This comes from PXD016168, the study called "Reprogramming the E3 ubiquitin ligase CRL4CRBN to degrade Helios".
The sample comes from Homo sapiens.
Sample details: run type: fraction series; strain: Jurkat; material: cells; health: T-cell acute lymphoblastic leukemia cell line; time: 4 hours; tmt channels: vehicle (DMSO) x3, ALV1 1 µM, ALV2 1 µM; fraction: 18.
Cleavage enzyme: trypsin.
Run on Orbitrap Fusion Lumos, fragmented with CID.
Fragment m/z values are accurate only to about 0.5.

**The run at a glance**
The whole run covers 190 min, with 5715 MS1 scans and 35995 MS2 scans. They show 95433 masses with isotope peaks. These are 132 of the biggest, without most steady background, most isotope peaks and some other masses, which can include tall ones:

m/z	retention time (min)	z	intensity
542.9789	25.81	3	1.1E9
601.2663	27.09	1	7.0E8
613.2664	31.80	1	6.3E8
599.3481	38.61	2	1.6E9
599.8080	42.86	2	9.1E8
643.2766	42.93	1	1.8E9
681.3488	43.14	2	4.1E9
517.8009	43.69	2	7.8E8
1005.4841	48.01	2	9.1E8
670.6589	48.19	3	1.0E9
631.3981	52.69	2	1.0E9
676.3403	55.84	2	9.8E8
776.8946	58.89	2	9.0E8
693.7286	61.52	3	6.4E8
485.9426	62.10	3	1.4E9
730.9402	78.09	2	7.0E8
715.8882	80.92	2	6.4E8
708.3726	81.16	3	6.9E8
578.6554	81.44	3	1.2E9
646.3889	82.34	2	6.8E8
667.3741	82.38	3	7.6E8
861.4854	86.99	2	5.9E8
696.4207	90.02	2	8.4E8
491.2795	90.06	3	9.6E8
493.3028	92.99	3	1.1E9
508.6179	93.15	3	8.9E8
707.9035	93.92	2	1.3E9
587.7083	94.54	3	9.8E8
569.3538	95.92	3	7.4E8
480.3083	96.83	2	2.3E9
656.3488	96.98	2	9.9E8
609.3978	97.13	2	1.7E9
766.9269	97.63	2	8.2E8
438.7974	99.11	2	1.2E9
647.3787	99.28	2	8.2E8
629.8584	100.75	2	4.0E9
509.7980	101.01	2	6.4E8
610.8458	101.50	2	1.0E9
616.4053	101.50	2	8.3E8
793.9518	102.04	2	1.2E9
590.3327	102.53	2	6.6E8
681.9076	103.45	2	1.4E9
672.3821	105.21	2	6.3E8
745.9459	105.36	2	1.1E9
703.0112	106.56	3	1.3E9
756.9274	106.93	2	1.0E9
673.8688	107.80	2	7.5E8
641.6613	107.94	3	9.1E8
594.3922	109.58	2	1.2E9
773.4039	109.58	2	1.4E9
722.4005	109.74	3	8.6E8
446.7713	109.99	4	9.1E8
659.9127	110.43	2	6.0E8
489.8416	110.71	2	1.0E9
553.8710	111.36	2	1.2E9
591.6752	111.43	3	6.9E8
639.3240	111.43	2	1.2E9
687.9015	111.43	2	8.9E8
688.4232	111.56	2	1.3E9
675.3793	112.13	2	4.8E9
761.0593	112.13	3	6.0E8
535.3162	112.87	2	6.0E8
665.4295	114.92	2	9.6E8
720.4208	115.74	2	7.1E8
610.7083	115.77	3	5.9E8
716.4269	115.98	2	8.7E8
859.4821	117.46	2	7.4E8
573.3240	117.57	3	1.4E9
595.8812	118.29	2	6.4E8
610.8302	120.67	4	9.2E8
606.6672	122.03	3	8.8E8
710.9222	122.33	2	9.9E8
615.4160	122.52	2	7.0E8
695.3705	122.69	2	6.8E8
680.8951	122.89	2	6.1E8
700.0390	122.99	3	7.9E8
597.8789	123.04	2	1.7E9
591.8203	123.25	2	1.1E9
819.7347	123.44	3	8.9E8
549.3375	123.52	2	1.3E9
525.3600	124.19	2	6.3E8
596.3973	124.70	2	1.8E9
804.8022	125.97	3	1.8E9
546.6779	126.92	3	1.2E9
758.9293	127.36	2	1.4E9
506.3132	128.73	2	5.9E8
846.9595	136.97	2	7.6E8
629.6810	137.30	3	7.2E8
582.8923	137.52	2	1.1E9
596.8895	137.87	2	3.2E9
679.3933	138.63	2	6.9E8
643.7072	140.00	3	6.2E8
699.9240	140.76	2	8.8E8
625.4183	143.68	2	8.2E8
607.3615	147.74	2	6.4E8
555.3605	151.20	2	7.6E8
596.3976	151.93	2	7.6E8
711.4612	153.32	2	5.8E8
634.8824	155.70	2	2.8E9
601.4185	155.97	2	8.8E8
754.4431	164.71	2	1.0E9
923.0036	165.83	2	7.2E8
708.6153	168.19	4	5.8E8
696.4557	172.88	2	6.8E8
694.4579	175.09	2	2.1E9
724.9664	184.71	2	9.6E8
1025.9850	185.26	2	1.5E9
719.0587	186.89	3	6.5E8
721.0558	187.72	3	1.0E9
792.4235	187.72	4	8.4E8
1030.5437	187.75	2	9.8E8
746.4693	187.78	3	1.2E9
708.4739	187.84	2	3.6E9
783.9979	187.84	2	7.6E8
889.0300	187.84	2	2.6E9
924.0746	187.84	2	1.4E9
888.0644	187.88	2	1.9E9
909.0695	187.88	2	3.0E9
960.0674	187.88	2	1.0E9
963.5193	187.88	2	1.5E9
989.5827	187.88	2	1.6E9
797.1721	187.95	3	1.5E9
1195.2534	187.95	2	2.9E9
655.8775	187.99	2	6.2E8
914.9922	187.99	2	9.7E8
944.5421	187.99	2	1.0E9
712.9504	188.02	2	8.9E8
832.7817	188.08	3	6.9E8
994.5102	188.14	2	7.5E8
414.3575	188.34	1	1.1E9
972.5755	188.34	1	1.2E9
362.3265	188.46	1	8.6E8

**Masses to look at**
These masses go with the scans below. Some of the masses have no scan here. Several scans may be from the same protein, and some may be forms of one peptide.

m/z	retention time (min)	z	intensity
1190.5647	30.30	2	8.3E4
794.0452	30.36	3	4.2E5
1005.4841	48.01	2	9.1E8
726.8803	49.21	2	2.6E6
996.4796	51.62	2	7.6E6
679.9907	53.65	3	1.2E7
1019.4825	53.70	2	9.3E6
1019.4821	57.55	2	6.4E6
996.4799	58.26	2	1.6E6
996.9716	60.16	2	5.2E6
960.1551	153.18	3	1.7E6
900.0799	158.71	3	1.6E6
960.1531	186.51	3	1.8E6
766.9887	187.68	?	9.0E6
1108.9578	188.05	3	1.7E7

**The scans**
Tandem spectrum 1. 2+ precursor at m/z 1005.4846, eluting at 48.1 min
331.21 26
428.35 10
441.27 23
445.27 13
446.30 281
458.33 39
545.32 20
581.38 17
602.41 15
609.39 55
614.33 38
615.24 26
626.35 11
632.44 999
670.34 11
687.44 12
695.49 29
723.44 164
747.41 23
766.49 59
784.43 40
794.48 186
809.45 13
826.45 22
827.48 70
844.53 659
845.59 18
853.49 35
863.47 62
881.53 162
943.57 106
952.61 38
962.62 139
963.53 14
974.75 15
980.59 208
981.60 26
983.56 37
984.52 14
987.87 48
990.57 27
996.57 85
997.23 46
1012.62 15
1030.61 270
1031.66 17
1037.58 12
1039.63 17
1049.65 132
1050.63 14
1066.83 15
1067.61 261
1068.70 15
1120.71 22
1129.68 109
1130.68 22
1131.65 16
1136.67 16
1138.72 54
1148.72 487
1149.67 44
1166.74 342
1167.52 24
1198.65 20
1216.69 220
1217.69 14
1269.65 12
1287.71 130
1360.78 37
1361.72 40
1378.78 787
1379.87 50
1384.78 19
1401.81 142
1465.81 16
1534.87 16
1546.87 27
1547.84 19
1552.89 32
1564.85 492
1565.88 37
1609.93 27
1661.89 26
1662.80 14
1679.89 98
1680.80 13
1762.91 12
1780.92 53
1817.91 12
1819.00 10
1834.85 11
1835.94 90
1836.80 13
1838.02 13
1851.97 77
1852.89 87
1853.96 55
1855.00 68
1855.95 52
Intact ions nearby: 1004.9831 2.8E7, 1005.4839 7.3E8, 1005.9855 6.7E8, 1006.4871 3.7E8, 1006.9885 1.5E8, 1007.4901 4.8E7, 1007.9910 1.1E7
Identified fragments: 458.33 -> y4; 545.32 -> y5 +S; 632.44 -> y6 +S; 747.41 -> y7 +D; 844.53 -> y8 +P; 943.57 -> y9 +V; 1030.61 -> y10 +S; 1129.68 -> y11 +V; 1216.69 -> y12 +S; 1287.71 -> y13 +A; 1401.81 -> y14 +N; 1564.85 -> y15 +Y; 1679.89 -> y16 +D; 331.21 -> b1 +(tmt)-T; 446.30 -> b2 +D; 609.39 -> b3 +Y; 723.44 -> b4 +N; 794.48 -> b5 +A; 881.53 -> b6 +S; 980.59 -> b7 +V; 1067.61 -> b8 +S; 1166.74 -> b9 +V; 1378.78 -> b11 +PD; 1465.81 -> b12 +S; 1552.89 -> b13 +S; 1609.93 -> b14 +G; 1835.94 -> b16 +PE; 441.27 -> y4-NH3; 614.33 -> y6-H2O; 826.45 -> y8-H2O; 827.48 -> y8-NH3; 1546.87 -> y15-H2O; 1661.89 -> y16-H2O; 863.47 -> b6-H2O; 962.62 -> b7-H2O; 1049.65 -> b8-H2O; 1148.72 -> b9-H2O; 1360.78 -> b11-H2O; 1361.72 -> b11-NH3; 1534.87 -> b13-H2O; 695.49 -> a4; 766.49 -> a5; 853.49 -> a6; 952.61 -> a7; 1138.72 -> a9; 996.57 -> precursor-H2O++; 845.59 -> y8 iso1; 981.60 -> b7 iso1; 1031.66 -> y10 iso1; 1068.70 -> b8 iso1; 1130.68 -> y11 iso1; 1217.69 -> y12 iso1; 1379.87 -> b11 iso1; 1565.88 -> y15 iso1; 1680.80 -> y16 iso1; 1836.80 -> b16 iso1
Candidates, best first:
1. (tmt)-TDYNASVSVPDSSGPER - 99%
Source protein: Heterogeneous nuclear ribonucleoprotein K (HNRNPK, P61978)

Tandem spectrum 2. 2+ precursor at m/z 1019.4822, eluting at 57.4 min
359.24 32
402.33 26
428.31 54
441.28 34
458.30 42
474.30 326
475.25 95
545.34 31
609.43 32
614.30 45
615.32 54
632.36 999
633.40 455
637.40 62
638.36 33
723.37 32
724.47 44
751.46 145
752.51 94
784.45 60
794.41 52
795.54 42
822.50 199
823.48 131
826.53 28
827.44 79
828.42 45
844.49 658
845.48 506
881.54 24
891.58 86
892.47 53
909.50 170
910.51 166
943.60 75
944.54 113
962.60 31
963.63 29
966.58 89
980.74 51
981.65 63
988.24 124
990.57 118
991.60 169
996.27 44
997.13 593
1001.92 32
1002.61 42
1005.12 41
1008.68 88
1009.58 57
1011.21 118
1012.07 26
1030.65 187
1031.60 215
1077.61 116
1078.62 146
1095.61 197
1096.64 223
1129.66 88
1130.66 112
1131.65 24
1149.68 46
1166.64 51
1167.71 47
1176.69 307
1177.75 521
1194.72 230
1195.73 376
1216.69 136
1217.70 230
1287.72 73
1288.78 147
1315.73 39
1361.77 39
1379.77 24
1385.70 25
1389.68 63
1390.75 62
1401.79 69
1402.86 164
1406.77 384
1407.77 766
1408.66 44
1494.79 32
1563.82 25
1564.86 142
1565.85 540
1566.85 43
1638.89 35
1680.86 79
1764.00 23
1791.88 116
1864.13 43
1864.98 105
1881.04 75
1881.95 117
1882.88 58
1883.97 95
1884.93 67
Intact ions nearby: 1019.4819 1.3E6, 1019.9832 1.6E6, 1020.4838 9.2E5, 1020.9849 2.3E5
Compared with scan 1, this peptide measures about 28.00 Da heavier. The peaks in common include that scan's y8, y9, y10, y11, y12, y13, y14 and y15. Moved by the same mass: scan 1's b1 to 359.24, b2 to 474.30, b3 to 637.40, b4 to 751.46, b5 to 822.50.
Identified fragments: 458.30 -> y4; 545.34 -> y5 +S; 632.36 -> y6 +S; 844.49 -> y8 +PD; 943.60 -> y9 +V; 1030.65 -> y10 +S; 1129.66 -> y11 +V; 1216.69 -> y12 +S; 1287.72 -> y13 +A; 1401.79 -> y14 +N; 1564.86 -> y15 +Y; 359.24 -> b1 +(tmt)-T(fo); 474.30 -> b2 +D; 637.40 -> b3 +Y; 751.46 -> b4 +N; 822.50 -> b5 +A; 909.50 -> b6 +S; 1008.68 -> b7 +V; 1095.61 -> b8 +S; 1194.72 -> b9 +V; 1406.77 -> b11 +PD; 441.28 -> y4-NH3; 614.30 -> y6-H2O; 615.32 -> y6-NH3; 826.53 -> y8-H2O; 827.44 -> y8-NH3; 891.58 -> b6-H2O; 990.57 -> b7-H2O; 991.60 -> b7-NH3; 1077.61 -> b8-H2O; 1078.62 -> b8-NH3; 1176.69 -> b9-H2O; 1177.75 -> b9-NH3; 1389.68 -> b11-NH3; 1563.82 -> b13-NH3; 609.43 -> a3; 723.37 -> a4; 794.41 -> a5; 881.54 -> a6; 1166.64 -> a9; 475.25 -> b2 iso1; 633.40 -> y6 iso1; 638.36 -> b3 iso1; 823.48 -> b5 iso1; 828.42 -> y8-NH3 iso1; 1009.58 -> b7 iso1; 1390.75 -> b11-NH3 iso1
Candidates, best first:
1. (tmt)-T(fo)DYNASVSVPDSSGPER - 90%
Source protein: Heterogeneous nuclear ribonucleoprotein K (HNRNPK, P61978)

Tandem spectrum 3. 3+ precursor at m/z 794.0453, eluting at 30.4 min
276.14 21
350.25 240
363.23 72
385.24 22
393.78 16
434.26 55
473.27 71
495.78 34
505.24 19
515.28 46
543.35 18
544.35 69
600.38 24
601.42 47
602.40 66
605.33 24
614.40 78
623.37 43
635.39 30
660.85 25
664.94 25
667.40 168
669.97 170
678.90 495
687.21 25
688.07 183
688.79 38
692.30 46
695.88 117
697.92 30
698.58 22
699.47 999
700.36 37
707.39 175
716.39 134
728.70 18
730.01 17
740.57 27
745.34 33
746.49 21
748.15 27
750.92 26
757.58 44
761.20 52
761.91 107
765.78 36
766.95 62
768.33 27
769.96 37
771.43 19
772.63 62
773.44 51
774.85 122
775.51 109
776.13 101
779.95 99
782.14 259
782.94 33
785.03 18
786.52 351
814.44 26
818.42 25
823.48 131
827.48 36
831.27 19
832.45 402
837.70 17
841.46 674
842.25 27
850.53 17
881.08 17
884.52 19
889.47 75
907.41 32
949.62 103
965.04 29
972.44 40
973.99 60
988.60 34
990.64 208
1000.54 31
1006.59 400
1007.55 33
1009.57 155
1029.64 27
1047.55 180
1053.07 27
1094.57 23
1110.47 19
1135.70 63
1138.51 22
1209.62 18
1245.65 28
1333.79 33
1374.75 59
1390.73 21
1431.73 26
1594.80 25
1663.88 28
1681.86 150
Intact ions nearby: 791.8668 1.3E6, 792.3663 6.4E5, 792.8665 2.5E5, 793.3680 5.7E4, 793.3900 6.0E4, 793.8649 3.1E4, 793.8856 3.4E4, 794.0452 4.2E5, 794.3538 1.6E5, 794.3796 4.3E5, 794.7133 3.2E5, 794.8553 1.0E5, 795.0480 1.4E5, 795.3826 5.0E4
Identified fragments: 363.23 -> y3 +STR; 434.26 -> y4 +A; 602.40 -> y6 +PA; 699.47 -> y7 +P; 350.25 -> y7++; 786.52 -> y8 +S; 949.62 -> y9 +Y; 1006.59 -> y10 +G; 1135.70 -> y11 +E; 1333.79 -> y13 +PT; 667.40 -> y13++; 1390.73 -> y14 +G; 695.88 -> y14++; 774.85 -> y16++ +GT; 473.27 -> b3 +(tmt)-GAD; 544.35 -> b4 +A; 601.42 -> b5 +G; 775.51 -> b7 +SS; 832.45 -> b8 +G; 889.47 -> b9 +G; 990.64 -> b10 +T; 1245.65 -> b13 +GPT; 623.37 -> b13++; 1374.75 -> b14 +E; 688.07 -> b14++; 1431.73 -> b15 +G; 716.39 -> b15++; 1594.80 -> b16 +Y; 1681.86 -> b17 +S; 841.46 -> b17++; 1009.57 -> b21++; 1053.07 -> b22++ +S; 988.60 -> y10-H2O; 814.44 -> b8-H2O; 1029.64 -> b11-H2O; 614.40 -> b13-H2O++; 678.90 -> b14-H2O++; 707.39 -> b15-H2O++; 965.04 -> b20-H2O++; 1000.54 -> b21-H2O++; 1094.57 -> b23-H2O++; 1047.55 -> b11 or y23++; 700.36 -> y7 iso1; 1007.55 -> y10 iso1
Candidates, best first:
1. (tmt)-GADAGSSGGTGPTEGYSPPAASTR - 99%
Source protein: Protein VCF1 (VCF1, Q969W3)

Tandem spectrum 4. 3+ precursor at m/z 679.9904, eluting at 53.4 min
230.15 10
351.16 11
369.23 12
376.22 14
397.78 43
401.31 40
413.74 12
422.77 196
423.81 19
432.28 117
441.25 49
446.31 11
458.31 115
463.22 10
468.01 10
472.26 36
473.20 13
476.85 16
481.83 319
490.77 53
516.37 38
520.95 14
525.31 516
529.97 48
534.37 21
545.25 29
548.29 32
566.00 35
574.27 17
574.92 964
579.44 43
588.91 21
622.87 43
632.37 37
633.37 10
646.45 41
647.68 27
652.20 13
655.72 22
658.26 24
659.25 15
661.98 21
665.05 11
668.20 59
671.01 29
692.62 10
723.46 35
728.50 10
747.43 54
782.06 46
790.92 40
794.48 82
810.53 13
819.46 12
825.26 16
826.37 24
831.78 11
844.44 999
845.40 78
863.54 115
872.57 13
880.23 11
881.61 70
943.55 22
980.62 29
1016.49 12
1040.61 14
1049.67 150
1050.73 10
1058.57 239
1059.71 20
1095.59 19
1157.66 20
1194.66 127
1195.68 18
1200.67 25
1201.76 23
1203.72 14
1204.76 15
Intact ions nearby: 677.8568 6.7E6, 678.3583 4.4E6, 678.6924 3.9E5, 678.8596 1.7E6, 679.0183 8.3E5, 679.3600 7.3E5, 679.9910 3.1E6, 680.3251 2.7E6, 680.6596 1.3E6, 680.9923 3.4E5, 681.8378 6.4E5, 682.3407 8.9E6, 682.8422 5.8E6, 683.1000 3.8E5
Same neutral mass as scan 2, in a different charge state, but 4 min earlier. A modification may sit on another residue here, which would move the fragments between the two sites. Recurring here: scan 2's b8, b9, y4, y5, y6, y8 and y9.
Identified fragments: 401.31 -> y3 +PER; 458.31 -> y4 +G; 545.25 -> y5 +S; 632.37 -> y6 +S; 747.43 -> y7 +D; 844.44 -> y8 +P; 422.77 -> y8++; 943.55 -> y9 +V; 472.26 -> y9++; 1058.57 -> y10 +S(fo); 529.97 -> y10++; 1157.66 -> y11 +V; 579.44 -> y11++; 622.87 -> y12++ +S; 723.46 -> b4; 794.48 -> b5 +A; 881.61 -> b6 +S; 980.62 -> b7 +V; 1095.59 -> b8 +S(fo); 548.29 -> b8++; 1194.66 -> b9 +V; 646.45 -> b10++ +P; 790.92 -> b13++ +DSS; 863.54 -> b6-H2O; 588.91 -> b9-H2O++; 782.06 -> b13-H2O++; 633.37 -> y6 iso1; 845.40 -> y8 iso1; 1059.71 -> y10 iso1; 1195.68 -> b9 iso1
Candidates, best first:
1. (tmt)-TDYNASVS(fo)VPDSSGPER - 90%
Source protein: Heterogeneous nuclear ribonucleoprotein K (HNRNPK, P61978)

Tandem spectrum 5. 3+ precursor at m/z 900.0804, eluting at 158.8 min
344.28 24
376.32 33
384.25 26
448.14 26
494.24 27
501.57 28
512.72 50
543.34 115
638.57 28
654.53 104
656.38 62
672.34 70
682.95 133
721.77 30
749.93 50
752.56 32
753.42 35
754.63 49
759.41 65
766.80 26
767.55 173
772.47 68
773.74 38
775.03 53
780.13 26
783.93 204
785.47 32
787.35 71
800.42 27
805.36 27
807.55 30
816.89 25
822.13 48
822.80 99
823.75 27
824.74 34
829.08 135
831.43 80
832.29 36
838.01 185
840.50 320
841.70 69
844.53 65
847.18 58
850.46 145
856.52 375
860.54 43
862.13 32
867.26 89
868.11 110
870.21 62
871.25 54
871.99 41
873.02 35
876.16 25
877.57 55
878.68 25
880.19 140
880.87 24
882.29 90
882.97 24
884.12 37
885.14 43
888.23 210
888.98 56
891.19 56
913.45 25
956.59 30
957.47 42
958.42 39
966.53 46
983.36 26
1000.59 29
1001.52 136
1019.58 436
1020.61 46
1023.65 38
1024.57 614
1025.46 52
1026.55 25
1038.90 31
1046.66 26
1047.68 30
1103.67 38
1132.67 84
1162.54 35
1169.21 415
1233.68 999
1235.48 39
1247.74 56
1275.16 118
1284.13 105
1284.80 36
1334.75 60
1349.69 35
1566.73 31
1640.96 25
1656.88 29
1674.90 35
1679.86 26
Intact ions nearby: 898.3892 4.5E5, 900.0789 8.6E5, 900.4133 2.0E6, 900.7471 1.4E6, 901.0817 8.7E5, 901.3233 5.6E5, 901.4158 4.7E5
Identified fragments: 759.41 -> y6; 1019.58 -> y8 +PY; 1132.67 -> y9 +L; 1247.74 -> y10 +D; 1334.75 -> y11 +S; 1674.90 -> y14 +PNE; 838.01 -> y14++; 966.53 -> y16++ +QE; 654.53 -> b3 +(tmt)-YTC(cam); 767.55 -> b4 +I; 1024.57 -> b6 +QE; 682.95 -> b9++ +PNE; 1566.73 -> b11 +SD; 783.93 -> b11++; 1679.86 -> b12 +L; 840.50 -> b12++; 1169.21 -> b17++; 1233.68 -> b18++ +E; 1284.13 -> b19++ +T; 344.28 -> y3-H2O; 1001.52 -> y8-H2O; 1656.88 -> y14-H2O; 829.08 -> y14-H2O++; 877.57 -> b5-H2O; 880.19 -> b13-H2O++; 1275.16 -> b19-H2O++; 878.68 -> b5-H2O iso1; 1020.61 -> y8 iso1; 1025.46 -> b6 iso1
Candidates, best first:
1. (tmt)-YTC(cam)IQEPNESDLPYHEMETL - 99%
Source protein: T-cell surface protein tactile (CD96, P40200)

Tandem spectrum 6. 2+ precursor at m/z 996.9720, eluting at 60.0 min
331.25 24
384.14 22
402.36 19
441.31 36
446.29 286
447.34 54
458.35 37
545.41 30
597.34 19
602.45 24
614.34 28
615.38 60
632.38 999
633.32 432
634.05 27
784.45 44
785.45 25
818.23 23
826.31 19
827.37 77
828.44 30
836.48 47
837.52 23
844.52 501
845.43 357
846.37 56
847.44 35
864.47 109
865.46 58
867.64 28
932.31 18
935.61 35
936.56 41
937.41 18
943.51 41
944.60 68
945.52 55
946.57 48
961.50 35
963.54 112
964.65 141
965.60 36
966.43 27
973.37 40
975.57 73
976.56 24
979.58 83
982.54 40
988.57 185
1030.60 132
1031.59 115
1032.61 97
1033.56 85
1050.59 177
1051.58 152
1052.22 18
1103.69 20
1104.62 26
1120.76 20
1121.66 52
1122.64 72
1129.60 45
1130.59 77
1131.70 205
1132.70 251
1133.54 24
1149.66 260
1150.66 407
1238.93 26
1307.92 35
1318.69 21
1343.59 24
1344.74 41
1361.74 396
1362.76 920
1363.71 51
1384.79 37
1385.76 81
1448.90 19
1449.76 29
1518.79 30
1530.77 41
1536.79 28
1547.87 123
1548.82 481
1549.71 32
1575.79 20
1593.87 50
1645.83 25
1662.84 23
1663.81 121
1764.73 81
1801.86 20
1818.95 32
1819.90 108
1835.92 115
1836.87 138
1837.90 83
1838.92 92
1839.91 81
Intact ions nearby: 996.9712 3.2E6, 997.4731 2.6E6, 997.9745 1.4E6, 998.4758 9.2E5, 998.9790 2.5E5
Against scan 1, the neutral mass is about 17.03 Da lighter. Recurring here: scan 1's b2, y4, y5, y6, y8, y9, y10 and y11. Moved by the same mass: scan 1's b6 to 864.47, b7 to 963.54, b8 to 1050.59, b9 to 1149.66, b11 to 1361.74.
Identified fragments: 458.35 -> y4; 545.41 -> y5 +S; 632.38 -> y6 +S; 844.52 -> y8 +PD; 943.51 -> y9 +V; 1030.60 -> y10 +S; 1129.60 -> y11 +V; 1384.79 -> y14 +N(-nh3)AS; 1547.87 -> y15 +Y; 1662.84 -> y16 +D; 331.25 -> b1 +(tmt)-T; 446.29 -> b2 +D; 864.47 -> b6; 963.54 -> b7 +V; 1050.59 -> b8 +S; 1149.66 -> b9 +V; 1361.74 -> b11 +PD; 1448.90 -> b12 +S; 1818.95 -> b16; 441.31 -> y4-NH3; 614.34 -> y6-H2O; 615.38 -> y6-NH3; 827.37 -> y8-NH3; 1530.77 -> y15-NH3; 1645.83 -> y16-NH3; 1131.70 -> b9-H2O; 1132.70 -> b9-NH3; 1344.74 -> b11-NH3; 1518.79 -> b13-NH3; 1575.79 -> b14-NH3; 1801.86 -> b16-NH3; 836.48 -> a6; 935.61 -> a7; 1121.66 -> a9; 447.34 -> b2 iso1; 633.32 -> y6 iso1; 828.44 -> y8-NH3 iso1; 865.46 -> b6 iso1; 1133.54 -> b9-NH3 iso1
Candidates, best first:
1. (tmt)-TDYN(-nh3)ASVSVPDSSGPER - 70%
Source protein: Heterogeneous nuclear ribonucleoprotein K (HNRNPK, P61978), if the peptide is right

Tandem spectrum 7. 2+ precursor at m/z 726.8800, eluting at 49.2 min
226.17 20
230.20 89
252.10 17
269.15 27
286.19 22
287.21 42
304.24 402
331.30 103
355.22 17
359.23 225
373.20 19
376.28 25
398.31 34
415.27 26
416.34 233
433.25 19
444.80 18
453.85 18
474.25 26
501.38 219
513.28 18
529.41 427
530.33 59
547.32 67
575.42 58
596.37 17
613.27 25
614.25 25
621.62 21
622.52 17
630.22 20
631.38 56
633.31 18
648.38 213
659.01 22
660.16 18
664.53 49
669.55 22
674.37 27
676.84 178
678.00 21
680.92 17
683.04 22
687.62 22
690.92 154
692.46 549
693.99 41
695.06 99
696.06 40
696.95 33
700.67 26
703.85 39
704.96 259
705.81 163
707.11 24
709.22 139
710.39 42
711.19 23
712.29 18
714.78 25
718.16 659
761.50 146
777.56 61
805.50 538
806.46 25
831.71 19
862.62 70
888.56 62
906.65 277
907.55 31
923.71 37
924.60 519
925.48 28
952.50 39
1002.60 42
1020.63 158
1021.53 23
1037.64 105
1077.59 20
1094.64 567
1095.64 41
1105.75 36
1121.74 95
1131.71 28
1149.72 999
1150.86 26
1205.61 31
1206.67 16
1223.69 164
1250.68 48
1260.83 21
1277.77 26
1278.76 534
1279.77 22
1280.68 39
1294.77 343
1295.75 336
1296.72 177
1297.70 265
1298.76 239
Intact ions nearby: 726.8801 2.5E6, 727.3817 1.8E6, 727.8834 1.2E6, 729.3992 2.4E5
Identified fragments: 304.24 -> y2 +ER; 433.25 -> y3 +E; 547.32 -> y4 +N; 648.38 -> y5 +T; 761.50 -> y6 +I; 924.60 -> y7 +Y; 1037.64 -> y8 +I; 1094.64 -> y9 +G; 359.23 -> b1 +(tmt)-E; 416.34 -> b2 +G; 529.41 -> b3 +I; 692.46 -> b4 +Y; 805.50 -> b5 +I; 906.65 -> b6 +T; 1020.63 -> b7 +N; 1149.72 -> b8 +E; 1278.76 -> b9 +E; 286.19 -> y2-H2O; 287.21 -> y2-NH3; 415.27 -> y3-H2O; 631.38 -> y5-NH3; 398.31 -> b2-H2O; 674.37 -> b4-H2O; 888.56 -> b6-H2O; 1002.60 -> b7-H2O; 1131.71 -> b8-H2O; 331.30 -> a1; 501.38 -> a3; 664.53 -> a4; 777.56 -> a5; 1121.74 -> a8; 1250.68 -> a9; 718.16 -> precursor-H2O++; 806.46 -> b5 iso1; 925.48 -> y7 iso1; 1021.53 -> b7 iso1; 1095.64 -> y9 iso1; 1150.86 -> b8 iso1; 1279.77 -> b9 iso1
Candidates, best first:
1. (tmt)-EGIYITNEER - 99%
Source protein: T-cell surface protein tactile (CD96, P40200)

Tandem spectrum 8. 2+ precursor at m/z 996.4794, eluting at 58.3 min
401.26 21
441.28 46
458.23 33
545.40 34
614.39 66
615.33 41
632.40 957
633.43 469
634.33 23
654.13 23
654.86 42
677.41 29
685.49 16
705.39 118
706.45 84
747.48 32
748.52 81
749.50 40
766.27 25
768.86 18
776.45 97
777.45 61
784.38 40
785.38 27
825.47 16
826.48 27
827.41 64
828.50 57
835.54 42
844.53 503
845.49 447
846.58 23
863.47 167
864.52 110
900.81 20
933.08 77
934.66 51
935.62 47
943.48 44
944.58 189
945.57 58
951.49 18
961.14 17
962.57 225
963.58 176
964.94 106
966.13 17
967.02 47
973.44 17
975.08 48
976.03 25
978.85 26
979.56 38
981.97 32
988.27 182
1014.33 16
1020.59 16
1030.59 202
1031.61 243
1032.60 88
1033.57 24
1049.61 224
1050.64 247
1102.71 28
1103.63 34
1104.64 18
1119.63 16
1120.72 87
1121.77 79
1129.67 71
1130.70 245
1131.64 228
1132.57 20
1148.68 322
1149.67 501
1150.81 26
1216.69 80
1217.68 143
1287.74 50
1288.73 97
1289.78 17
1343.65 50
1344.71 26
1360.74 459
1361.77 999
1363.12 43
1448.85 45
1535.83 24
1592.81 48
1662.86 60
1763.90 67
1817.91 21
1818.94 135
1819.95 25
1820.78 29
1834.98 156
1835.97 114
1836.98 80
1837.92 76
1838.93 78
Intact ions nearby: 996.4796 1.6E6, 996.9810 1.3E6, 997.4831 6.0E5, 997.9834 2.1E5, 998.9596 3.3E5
Identified fragments: 401.26 -> y3 +PER; 458.23 -> y4 +G; 545.40 -> y5 +S; 632.40 -> y6 +S; 747.48 -> y7 +D; 844.53 -> y8 +P; 943.48 -> y9 +V; 1030.59 -> y10 +S; 1129.67 -> y11 +V; 1216.69 -> y12 +S; 1287.74 -> y13 +A; 705.39 -> b4; 776.45 -> b5 +A; 863.47 -> b6 +S; 962.57 -> b7 +V; 1049.61 -> b8 +S; 1148.68 -> b9 +V; 1360.74 -> b11 +PD; 1817.91 -> b16; 441.28 -> y4-NH3; 614.39 -> y6-H2O; 826.48 -> y8-H2O; 827.41 -> y8-NH3; 1662.86 -> y16-NH3; 944.58 -> b7-H2O; 1031.61 -> b8-H2O; 1130.70 -> b9-H2O; 1343.65 -> b11-NH3; 677.41 -> a4; 748.52 -> a5; 835.54 -> a6; 934.66 -> a7; 1120.72 -> a9; 1217.68 -> a10; 633.43 -> y6 iso1; 777.45 -> b5 iso1; 864.52 -> b6 iso1; 963.58 -> b7 iso1; 1344.71 -> b11-NH3 iso1
Candidates, best first:
1. (tmt)-T(-h2o)DYNASVSVPDSSGPER - 50%
2. (tmt)-TD(-h2o)YNASVSVPDSSGPER - 40%
These differ only in where the modification sits.
Source protein: Heterogeneous nuclear ribonucleoprotein K (HNRNPK, P61978)

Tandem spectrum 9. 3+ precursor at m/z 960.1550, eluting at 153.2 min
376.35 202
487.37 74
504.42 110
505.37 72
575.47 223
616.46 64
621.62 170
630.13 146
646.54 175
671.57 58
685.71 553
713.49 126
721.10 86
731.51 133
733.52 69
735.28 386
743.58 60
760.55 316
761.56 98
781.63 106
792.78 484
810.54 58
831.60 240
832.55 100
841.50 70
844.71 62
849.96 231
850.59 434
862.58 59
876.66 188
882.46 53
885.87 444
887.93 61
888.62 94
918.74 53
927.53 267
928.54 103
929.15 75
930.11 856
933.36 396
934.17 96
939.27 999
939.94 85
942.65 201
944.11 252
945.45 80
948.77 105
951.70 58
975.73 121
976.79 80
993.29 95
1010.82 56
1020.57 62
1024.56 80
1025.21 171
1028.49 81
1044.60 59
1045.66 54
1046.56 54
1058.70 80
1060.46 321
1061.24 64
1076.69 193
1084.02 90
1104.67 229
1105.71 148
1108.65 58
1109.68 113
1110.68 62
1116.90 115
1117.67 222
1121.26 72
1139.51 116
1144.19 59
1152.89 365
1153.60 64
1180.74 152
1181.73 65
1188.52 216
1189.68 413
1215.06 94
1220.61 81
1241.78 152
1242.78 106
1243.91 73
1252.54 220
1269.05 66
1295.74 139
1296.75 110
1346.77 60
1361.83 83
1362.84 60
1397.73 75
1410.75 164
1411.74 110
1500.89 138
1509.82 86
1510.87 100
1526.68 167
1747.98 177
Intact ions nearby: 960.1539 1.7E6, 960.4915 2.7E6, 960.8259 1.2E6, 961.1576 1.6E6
Identified fragments: 376.35 -> y1 +K(tmt); 504.42 -> y2 +Q; 575.47 -> y3 +A; 646.54 -> y4 +A; 760.55 -> y5 +N; 831.60 -> y6 +A; 1109.68 -> y8 +M(ox)M; 1180.74 -> y9 +A; 1295.74 -> y10 +D; 1410.75 -> y11 +D; 1509.82 -> y12 +V; 887.93 -> y14++ +HQ; 713.49 -> b4; 975.73 -> b6 +YV; 1104.67 -> b7 +E; 1241.78 -> b8 +H; 621.62 -> b8++; 685.71 -> b9++ +Q; 735.28 -> b10++ +V; 792.78 -> b11++ +D; 849.96 -> b12++ +D; 885.87 -> b13++ +A; 1024.56 -> b15++ +M(ox)M; 1060.46 -> b16++ +A; 1152.89 -> b18++ +NA; 1188.52 -> b19++ +A; 1252.54 -> b20++ +Q; 487.37 -> y2-NH3; 743.58 -> y5-NH3; 810.54 -> y13-H2O++; 1076.69 -> a7; 876.66 -> b5 or b13-H2O++; 761.56 -> y5 iso1; 832.55 -> y6 iso1; 976.79 -> b6 iso1; 1105.71 -> b7 iso1; 1110.68 -> y8 iso1; 1181.73 -> y9 iso1; 1242.78 -> b8 iso1; 1296.75 -> y10 iso1; 1411.74 -> y11 iso1; 1510.87 -> y12 iso1
Candidates, best first:
1. (tmt)-ILQEYVEHQVDDAM(ox)MANAAQK(tmt) - 55%
2. (tmt)-ILQEYVEHQVDDAMM(ox)ANAAQK(tmt) - 45%
These differ only in where the modification sits.
Source protein: Asparagine synthetase [glutamine-hydrolyzing] (ASNS, P08243)

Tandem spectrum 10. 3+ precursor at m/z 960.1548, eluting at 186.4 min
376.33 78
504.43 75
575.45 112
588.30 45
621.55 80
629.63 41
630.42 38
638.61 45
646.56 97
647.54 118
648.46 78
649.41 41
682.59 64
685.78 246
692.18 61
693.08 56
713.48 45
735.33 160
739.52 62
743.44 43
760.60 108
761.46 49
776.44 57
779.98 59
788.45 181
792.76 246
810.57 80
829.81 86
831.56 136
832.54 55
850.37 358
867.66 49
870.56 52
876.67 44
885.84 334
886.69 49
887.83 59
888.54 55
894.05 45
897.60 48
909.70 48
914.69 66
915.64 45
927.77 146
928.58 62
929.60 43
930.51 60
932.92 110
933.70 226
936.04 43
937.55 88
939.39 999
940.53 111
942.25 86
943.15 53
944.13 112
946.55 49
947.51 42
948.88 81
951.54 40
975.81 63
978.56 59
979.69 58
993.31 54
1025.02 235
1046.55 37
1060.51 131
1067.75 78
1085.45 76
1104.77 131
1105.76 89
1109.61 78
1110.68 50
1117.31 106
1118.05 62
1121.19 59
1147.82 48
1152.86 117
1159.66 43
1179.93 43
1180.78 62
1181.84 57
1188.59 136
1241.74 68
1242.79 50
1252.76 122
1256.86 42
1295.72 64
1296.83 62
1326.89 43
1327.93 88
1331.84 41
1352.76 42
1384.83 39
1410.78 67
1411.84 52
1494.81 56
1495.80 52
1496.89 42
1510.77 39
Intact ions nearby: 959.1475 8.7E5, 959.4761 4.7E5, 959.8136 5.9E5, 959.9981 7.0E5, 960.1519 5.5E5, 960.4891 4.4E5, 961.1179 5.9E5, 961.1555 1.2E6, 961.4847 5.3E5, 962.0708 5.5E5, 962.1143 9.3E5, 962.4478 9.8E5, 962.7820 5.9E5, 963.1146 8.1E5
Identified fragments: 376.33 -> y1 +K(tmt); 504.43 -> y2 +Q; 575.45 -> y3 +A; 646.56 -> y4 +A; 760.60 -> y5 +N; 831.56 -> y6 +A; 978.56 -> y7 +M(ox); 1109.61 -> y8 +M; 1180.78 -> y9 +A; 1295.72 -> y10 +D; 1410.78 -> y11 +D; 713.48 -> b4; 876.67 -> b5 +Y; 975.81 -> b6 +V; 1104.77 -> b7 +E; 1241.74 -> b8 +H; 621.55 -> b8++; 685.78 -> b9++ +Q; 735.33 -> b10++ +V; 792.76 -> b11++ +D; 850.37 -> b12++ +D; 885.84 -> b13++ +A; 1117.31 -> b17++; 1152.86 -> b18++ +A; 810.57 -> y13-H2O++; 942.25 -> b14-H2O++; 761.46 -> y5 iso1; 832.54 -> y6 iso1; 1105.76 -> b7 iso1; 1110.68 -> y8 iso1; 1181.84 -> y9 iso1; 1242.79 -> b8 iso1; 1296.83 -> y10 iso1; 1411.84 -> y11 iso1
Candidates, best first:
1. (tmt)-ILQEYVEHQVDDAMM(ox)ANAAQK(tmt) - 90%
2. (tmt)-ILQEYVEHQVDDAM(ox)MANAAQK(tmt) - 10%
These differ only in where the modification sits.
Source protein: Asparagine synthetase [glutamine-hydrolyzing] (ASNS, P08243)

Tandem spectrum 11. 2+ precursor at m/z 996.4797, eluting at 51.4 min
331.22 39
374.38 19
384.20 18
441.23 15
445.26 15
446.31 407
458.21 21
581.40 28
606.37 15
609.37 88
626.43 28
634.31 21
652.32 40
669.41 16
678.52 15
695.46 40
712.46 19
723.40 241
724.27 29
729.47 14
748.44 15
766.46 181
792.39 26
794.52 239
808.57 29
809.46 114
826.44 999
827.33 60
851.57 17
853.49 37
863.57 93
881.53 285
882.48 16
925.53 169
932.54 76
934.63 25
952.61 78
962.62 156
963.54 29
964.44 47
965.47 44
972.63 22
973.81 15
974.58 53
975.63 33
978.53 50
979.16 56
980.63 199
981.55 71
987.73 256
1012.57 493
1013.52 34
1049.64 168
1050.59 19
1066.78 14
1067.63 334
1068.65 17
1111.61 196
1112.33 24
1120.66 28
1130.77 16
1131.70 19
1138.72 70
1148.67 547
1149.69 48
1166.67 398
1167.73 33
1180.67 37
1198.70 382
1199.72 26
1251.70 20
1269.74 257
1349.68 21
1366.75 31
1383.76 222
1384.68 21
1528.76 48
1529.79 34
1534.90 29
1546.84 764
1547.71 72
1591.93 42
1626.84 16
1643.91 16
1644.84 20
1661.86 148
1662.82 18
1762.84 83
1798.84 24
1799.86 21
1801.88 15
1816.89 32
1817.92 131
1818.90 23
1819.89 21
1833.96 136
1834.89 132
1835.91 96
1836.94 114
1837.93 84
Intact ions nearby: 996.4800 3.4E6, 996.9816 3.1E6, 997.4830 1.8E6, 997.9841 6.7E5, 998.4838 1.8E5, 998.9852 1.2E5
Against scan 1, the neutral mass is about 18.01 Da lighter. Recurring here: that scan's b3, b4, b5, b6, b7, b8, b9 and y4. Shifted by that mass: scan 1's b13 to 1534.90, b14 to 1591.93, b16 to 1817.92, y7 to 729.47, y8 to 826.44.
Identified fragments: 458.21 -> y4; 729.47 -> y7 +D(-h2o)SS; 826.44 -> y8 +P; 925.53 -> y9 +V; 1012.57 -> y10 +S; 1111.61 -> y11 +V; 1198.70 -> y12 +S; 1269.74 -> y13 +A; 1383.76 -> y14 +N; 1546.84 -> y15 +Y; 1661.86 -> y16 +D; 331.22 -> b1 +(tmt)-T; 446.31 -> b2 +D; 609.37 -> b3 +Y; 723.40 -> b4 +N; 794.52 -> b5 +A; 881.53 -> b6 +S; 980.63 -> b7 +V; 1067.63 -> b8 +S; 1166.67 -> b9 +V; 1534.90 -> b13; 1591.93 -> b14 +G; 1817.92 -> b16 +PE; 808.57 -> y8-H2O; 809.46 -> y8-NH3; 1180.67 -> y12-H2O; 1251.70 -> y13-H2O; 626.43 -> y13-H2O++; 1366.75 -> y14-NH3; 1528.76 -> y15-H2O; 863.57 -> b6-H2O; 962.62 -> b7-H2O; 1049.64 -> b8-H2O; 1148.67 -> b9-H2O; 581.40 -> a3; 695.46 -> a4; 766.46 -> a5; 853.49 -> a6; 952.61 -> a7; 1138.72 -> a9; 987.73 -> precursor-H2O++; 724.27 -> b4 iso1; 827.33 -> y8 iso1; 882.48 -> b6 iso1; 981.55 -> b7 iso1; 1013.52 -> y10 iso1; 1068.65 -> b8 iso1; 1167.73 -> b9 iso1; 1199.72 -> y12 iso1; 1384.68 -> y14 iso1; 1547.71 -> y15 iso1; 1662.82 -> y16 iso1; 1818.90 -> b16 iso1
Candidates, best first:
1. (tmt)-TDYNASVSVPD(-h2o)SSGPER - 50%
2. (tmt)-TDYNASVSVPDS(-h2o)SGPER - 25%
3. (tmt)-TDYNASVSVPDSS(-h2o)GPER - 10%
These differ only in where the modification sits.
Source protein: Heterogeneous nuclear ribonucleoprotein K (HNRNPK, P61978)

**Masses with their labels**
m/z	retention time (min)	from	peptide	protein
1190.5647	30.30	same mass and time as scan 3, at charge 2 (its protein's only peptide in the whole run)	(tmt)-GADAGSSGGTGPTEGYSPPAASTR	VCF1 (rests on one peptide)
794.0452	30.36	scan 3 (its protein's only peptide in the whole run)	(tmt)-GADAGSSGGTGPTEGYSPPAASTR	VCF1 (rests on one peptide)
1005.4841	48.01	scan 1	(tmt)-TDYNASVSVPDSSGPER	HNRNPK
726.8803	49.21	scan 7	(tmt)-EGIYITNEER	CD96
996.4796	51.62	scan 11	(tmt)-TDYNASVSVPD(-h2o)SSGPER (site uncertain)	HNRNPK
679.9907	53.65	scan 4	(tmt)-TDYNASVS(fo)VPDSSGPER	HNRNPK
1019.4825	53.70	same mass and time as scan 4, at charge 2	(tmt)-TDYNASVS(fo)VPDSSGPER	HNRNPK
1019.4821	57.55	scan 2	(tmt)-T(fo)DYNASVSVPDSSGPER	HNRNPK
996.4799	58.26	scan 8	(tmt)-T(-h2o)DYNASVSVPDSSGPER (site uncertain)	HNRNPK
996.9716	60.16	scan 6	(tmt)-TDYN(-nh3)ASVSVPDSSGPER (uncertain)	HNRNPK, if the peptide is right
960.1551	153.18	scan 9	(tmt)-ILQEYVEHQVDDAM(ox)MANAAQK(tmt) (site uncertain)	ASNS
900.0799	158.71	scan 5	(tmt)-YTC(cam)IQEPNESDLPYHEMETL	CD96
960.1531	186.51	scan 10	(tmt)-ILQEYVEHQVDDAMM(ox)ANAAQK(tmt) (site uncertain)	ASNS
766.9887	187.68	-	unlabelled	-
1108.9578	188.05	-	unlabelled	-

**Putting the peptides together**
- Scans 5 and 7: 2 peptides of T-cell surface protein tactile (CD96, P40200). These scans cover residues 315-324 and 566-585 of its 585 residues.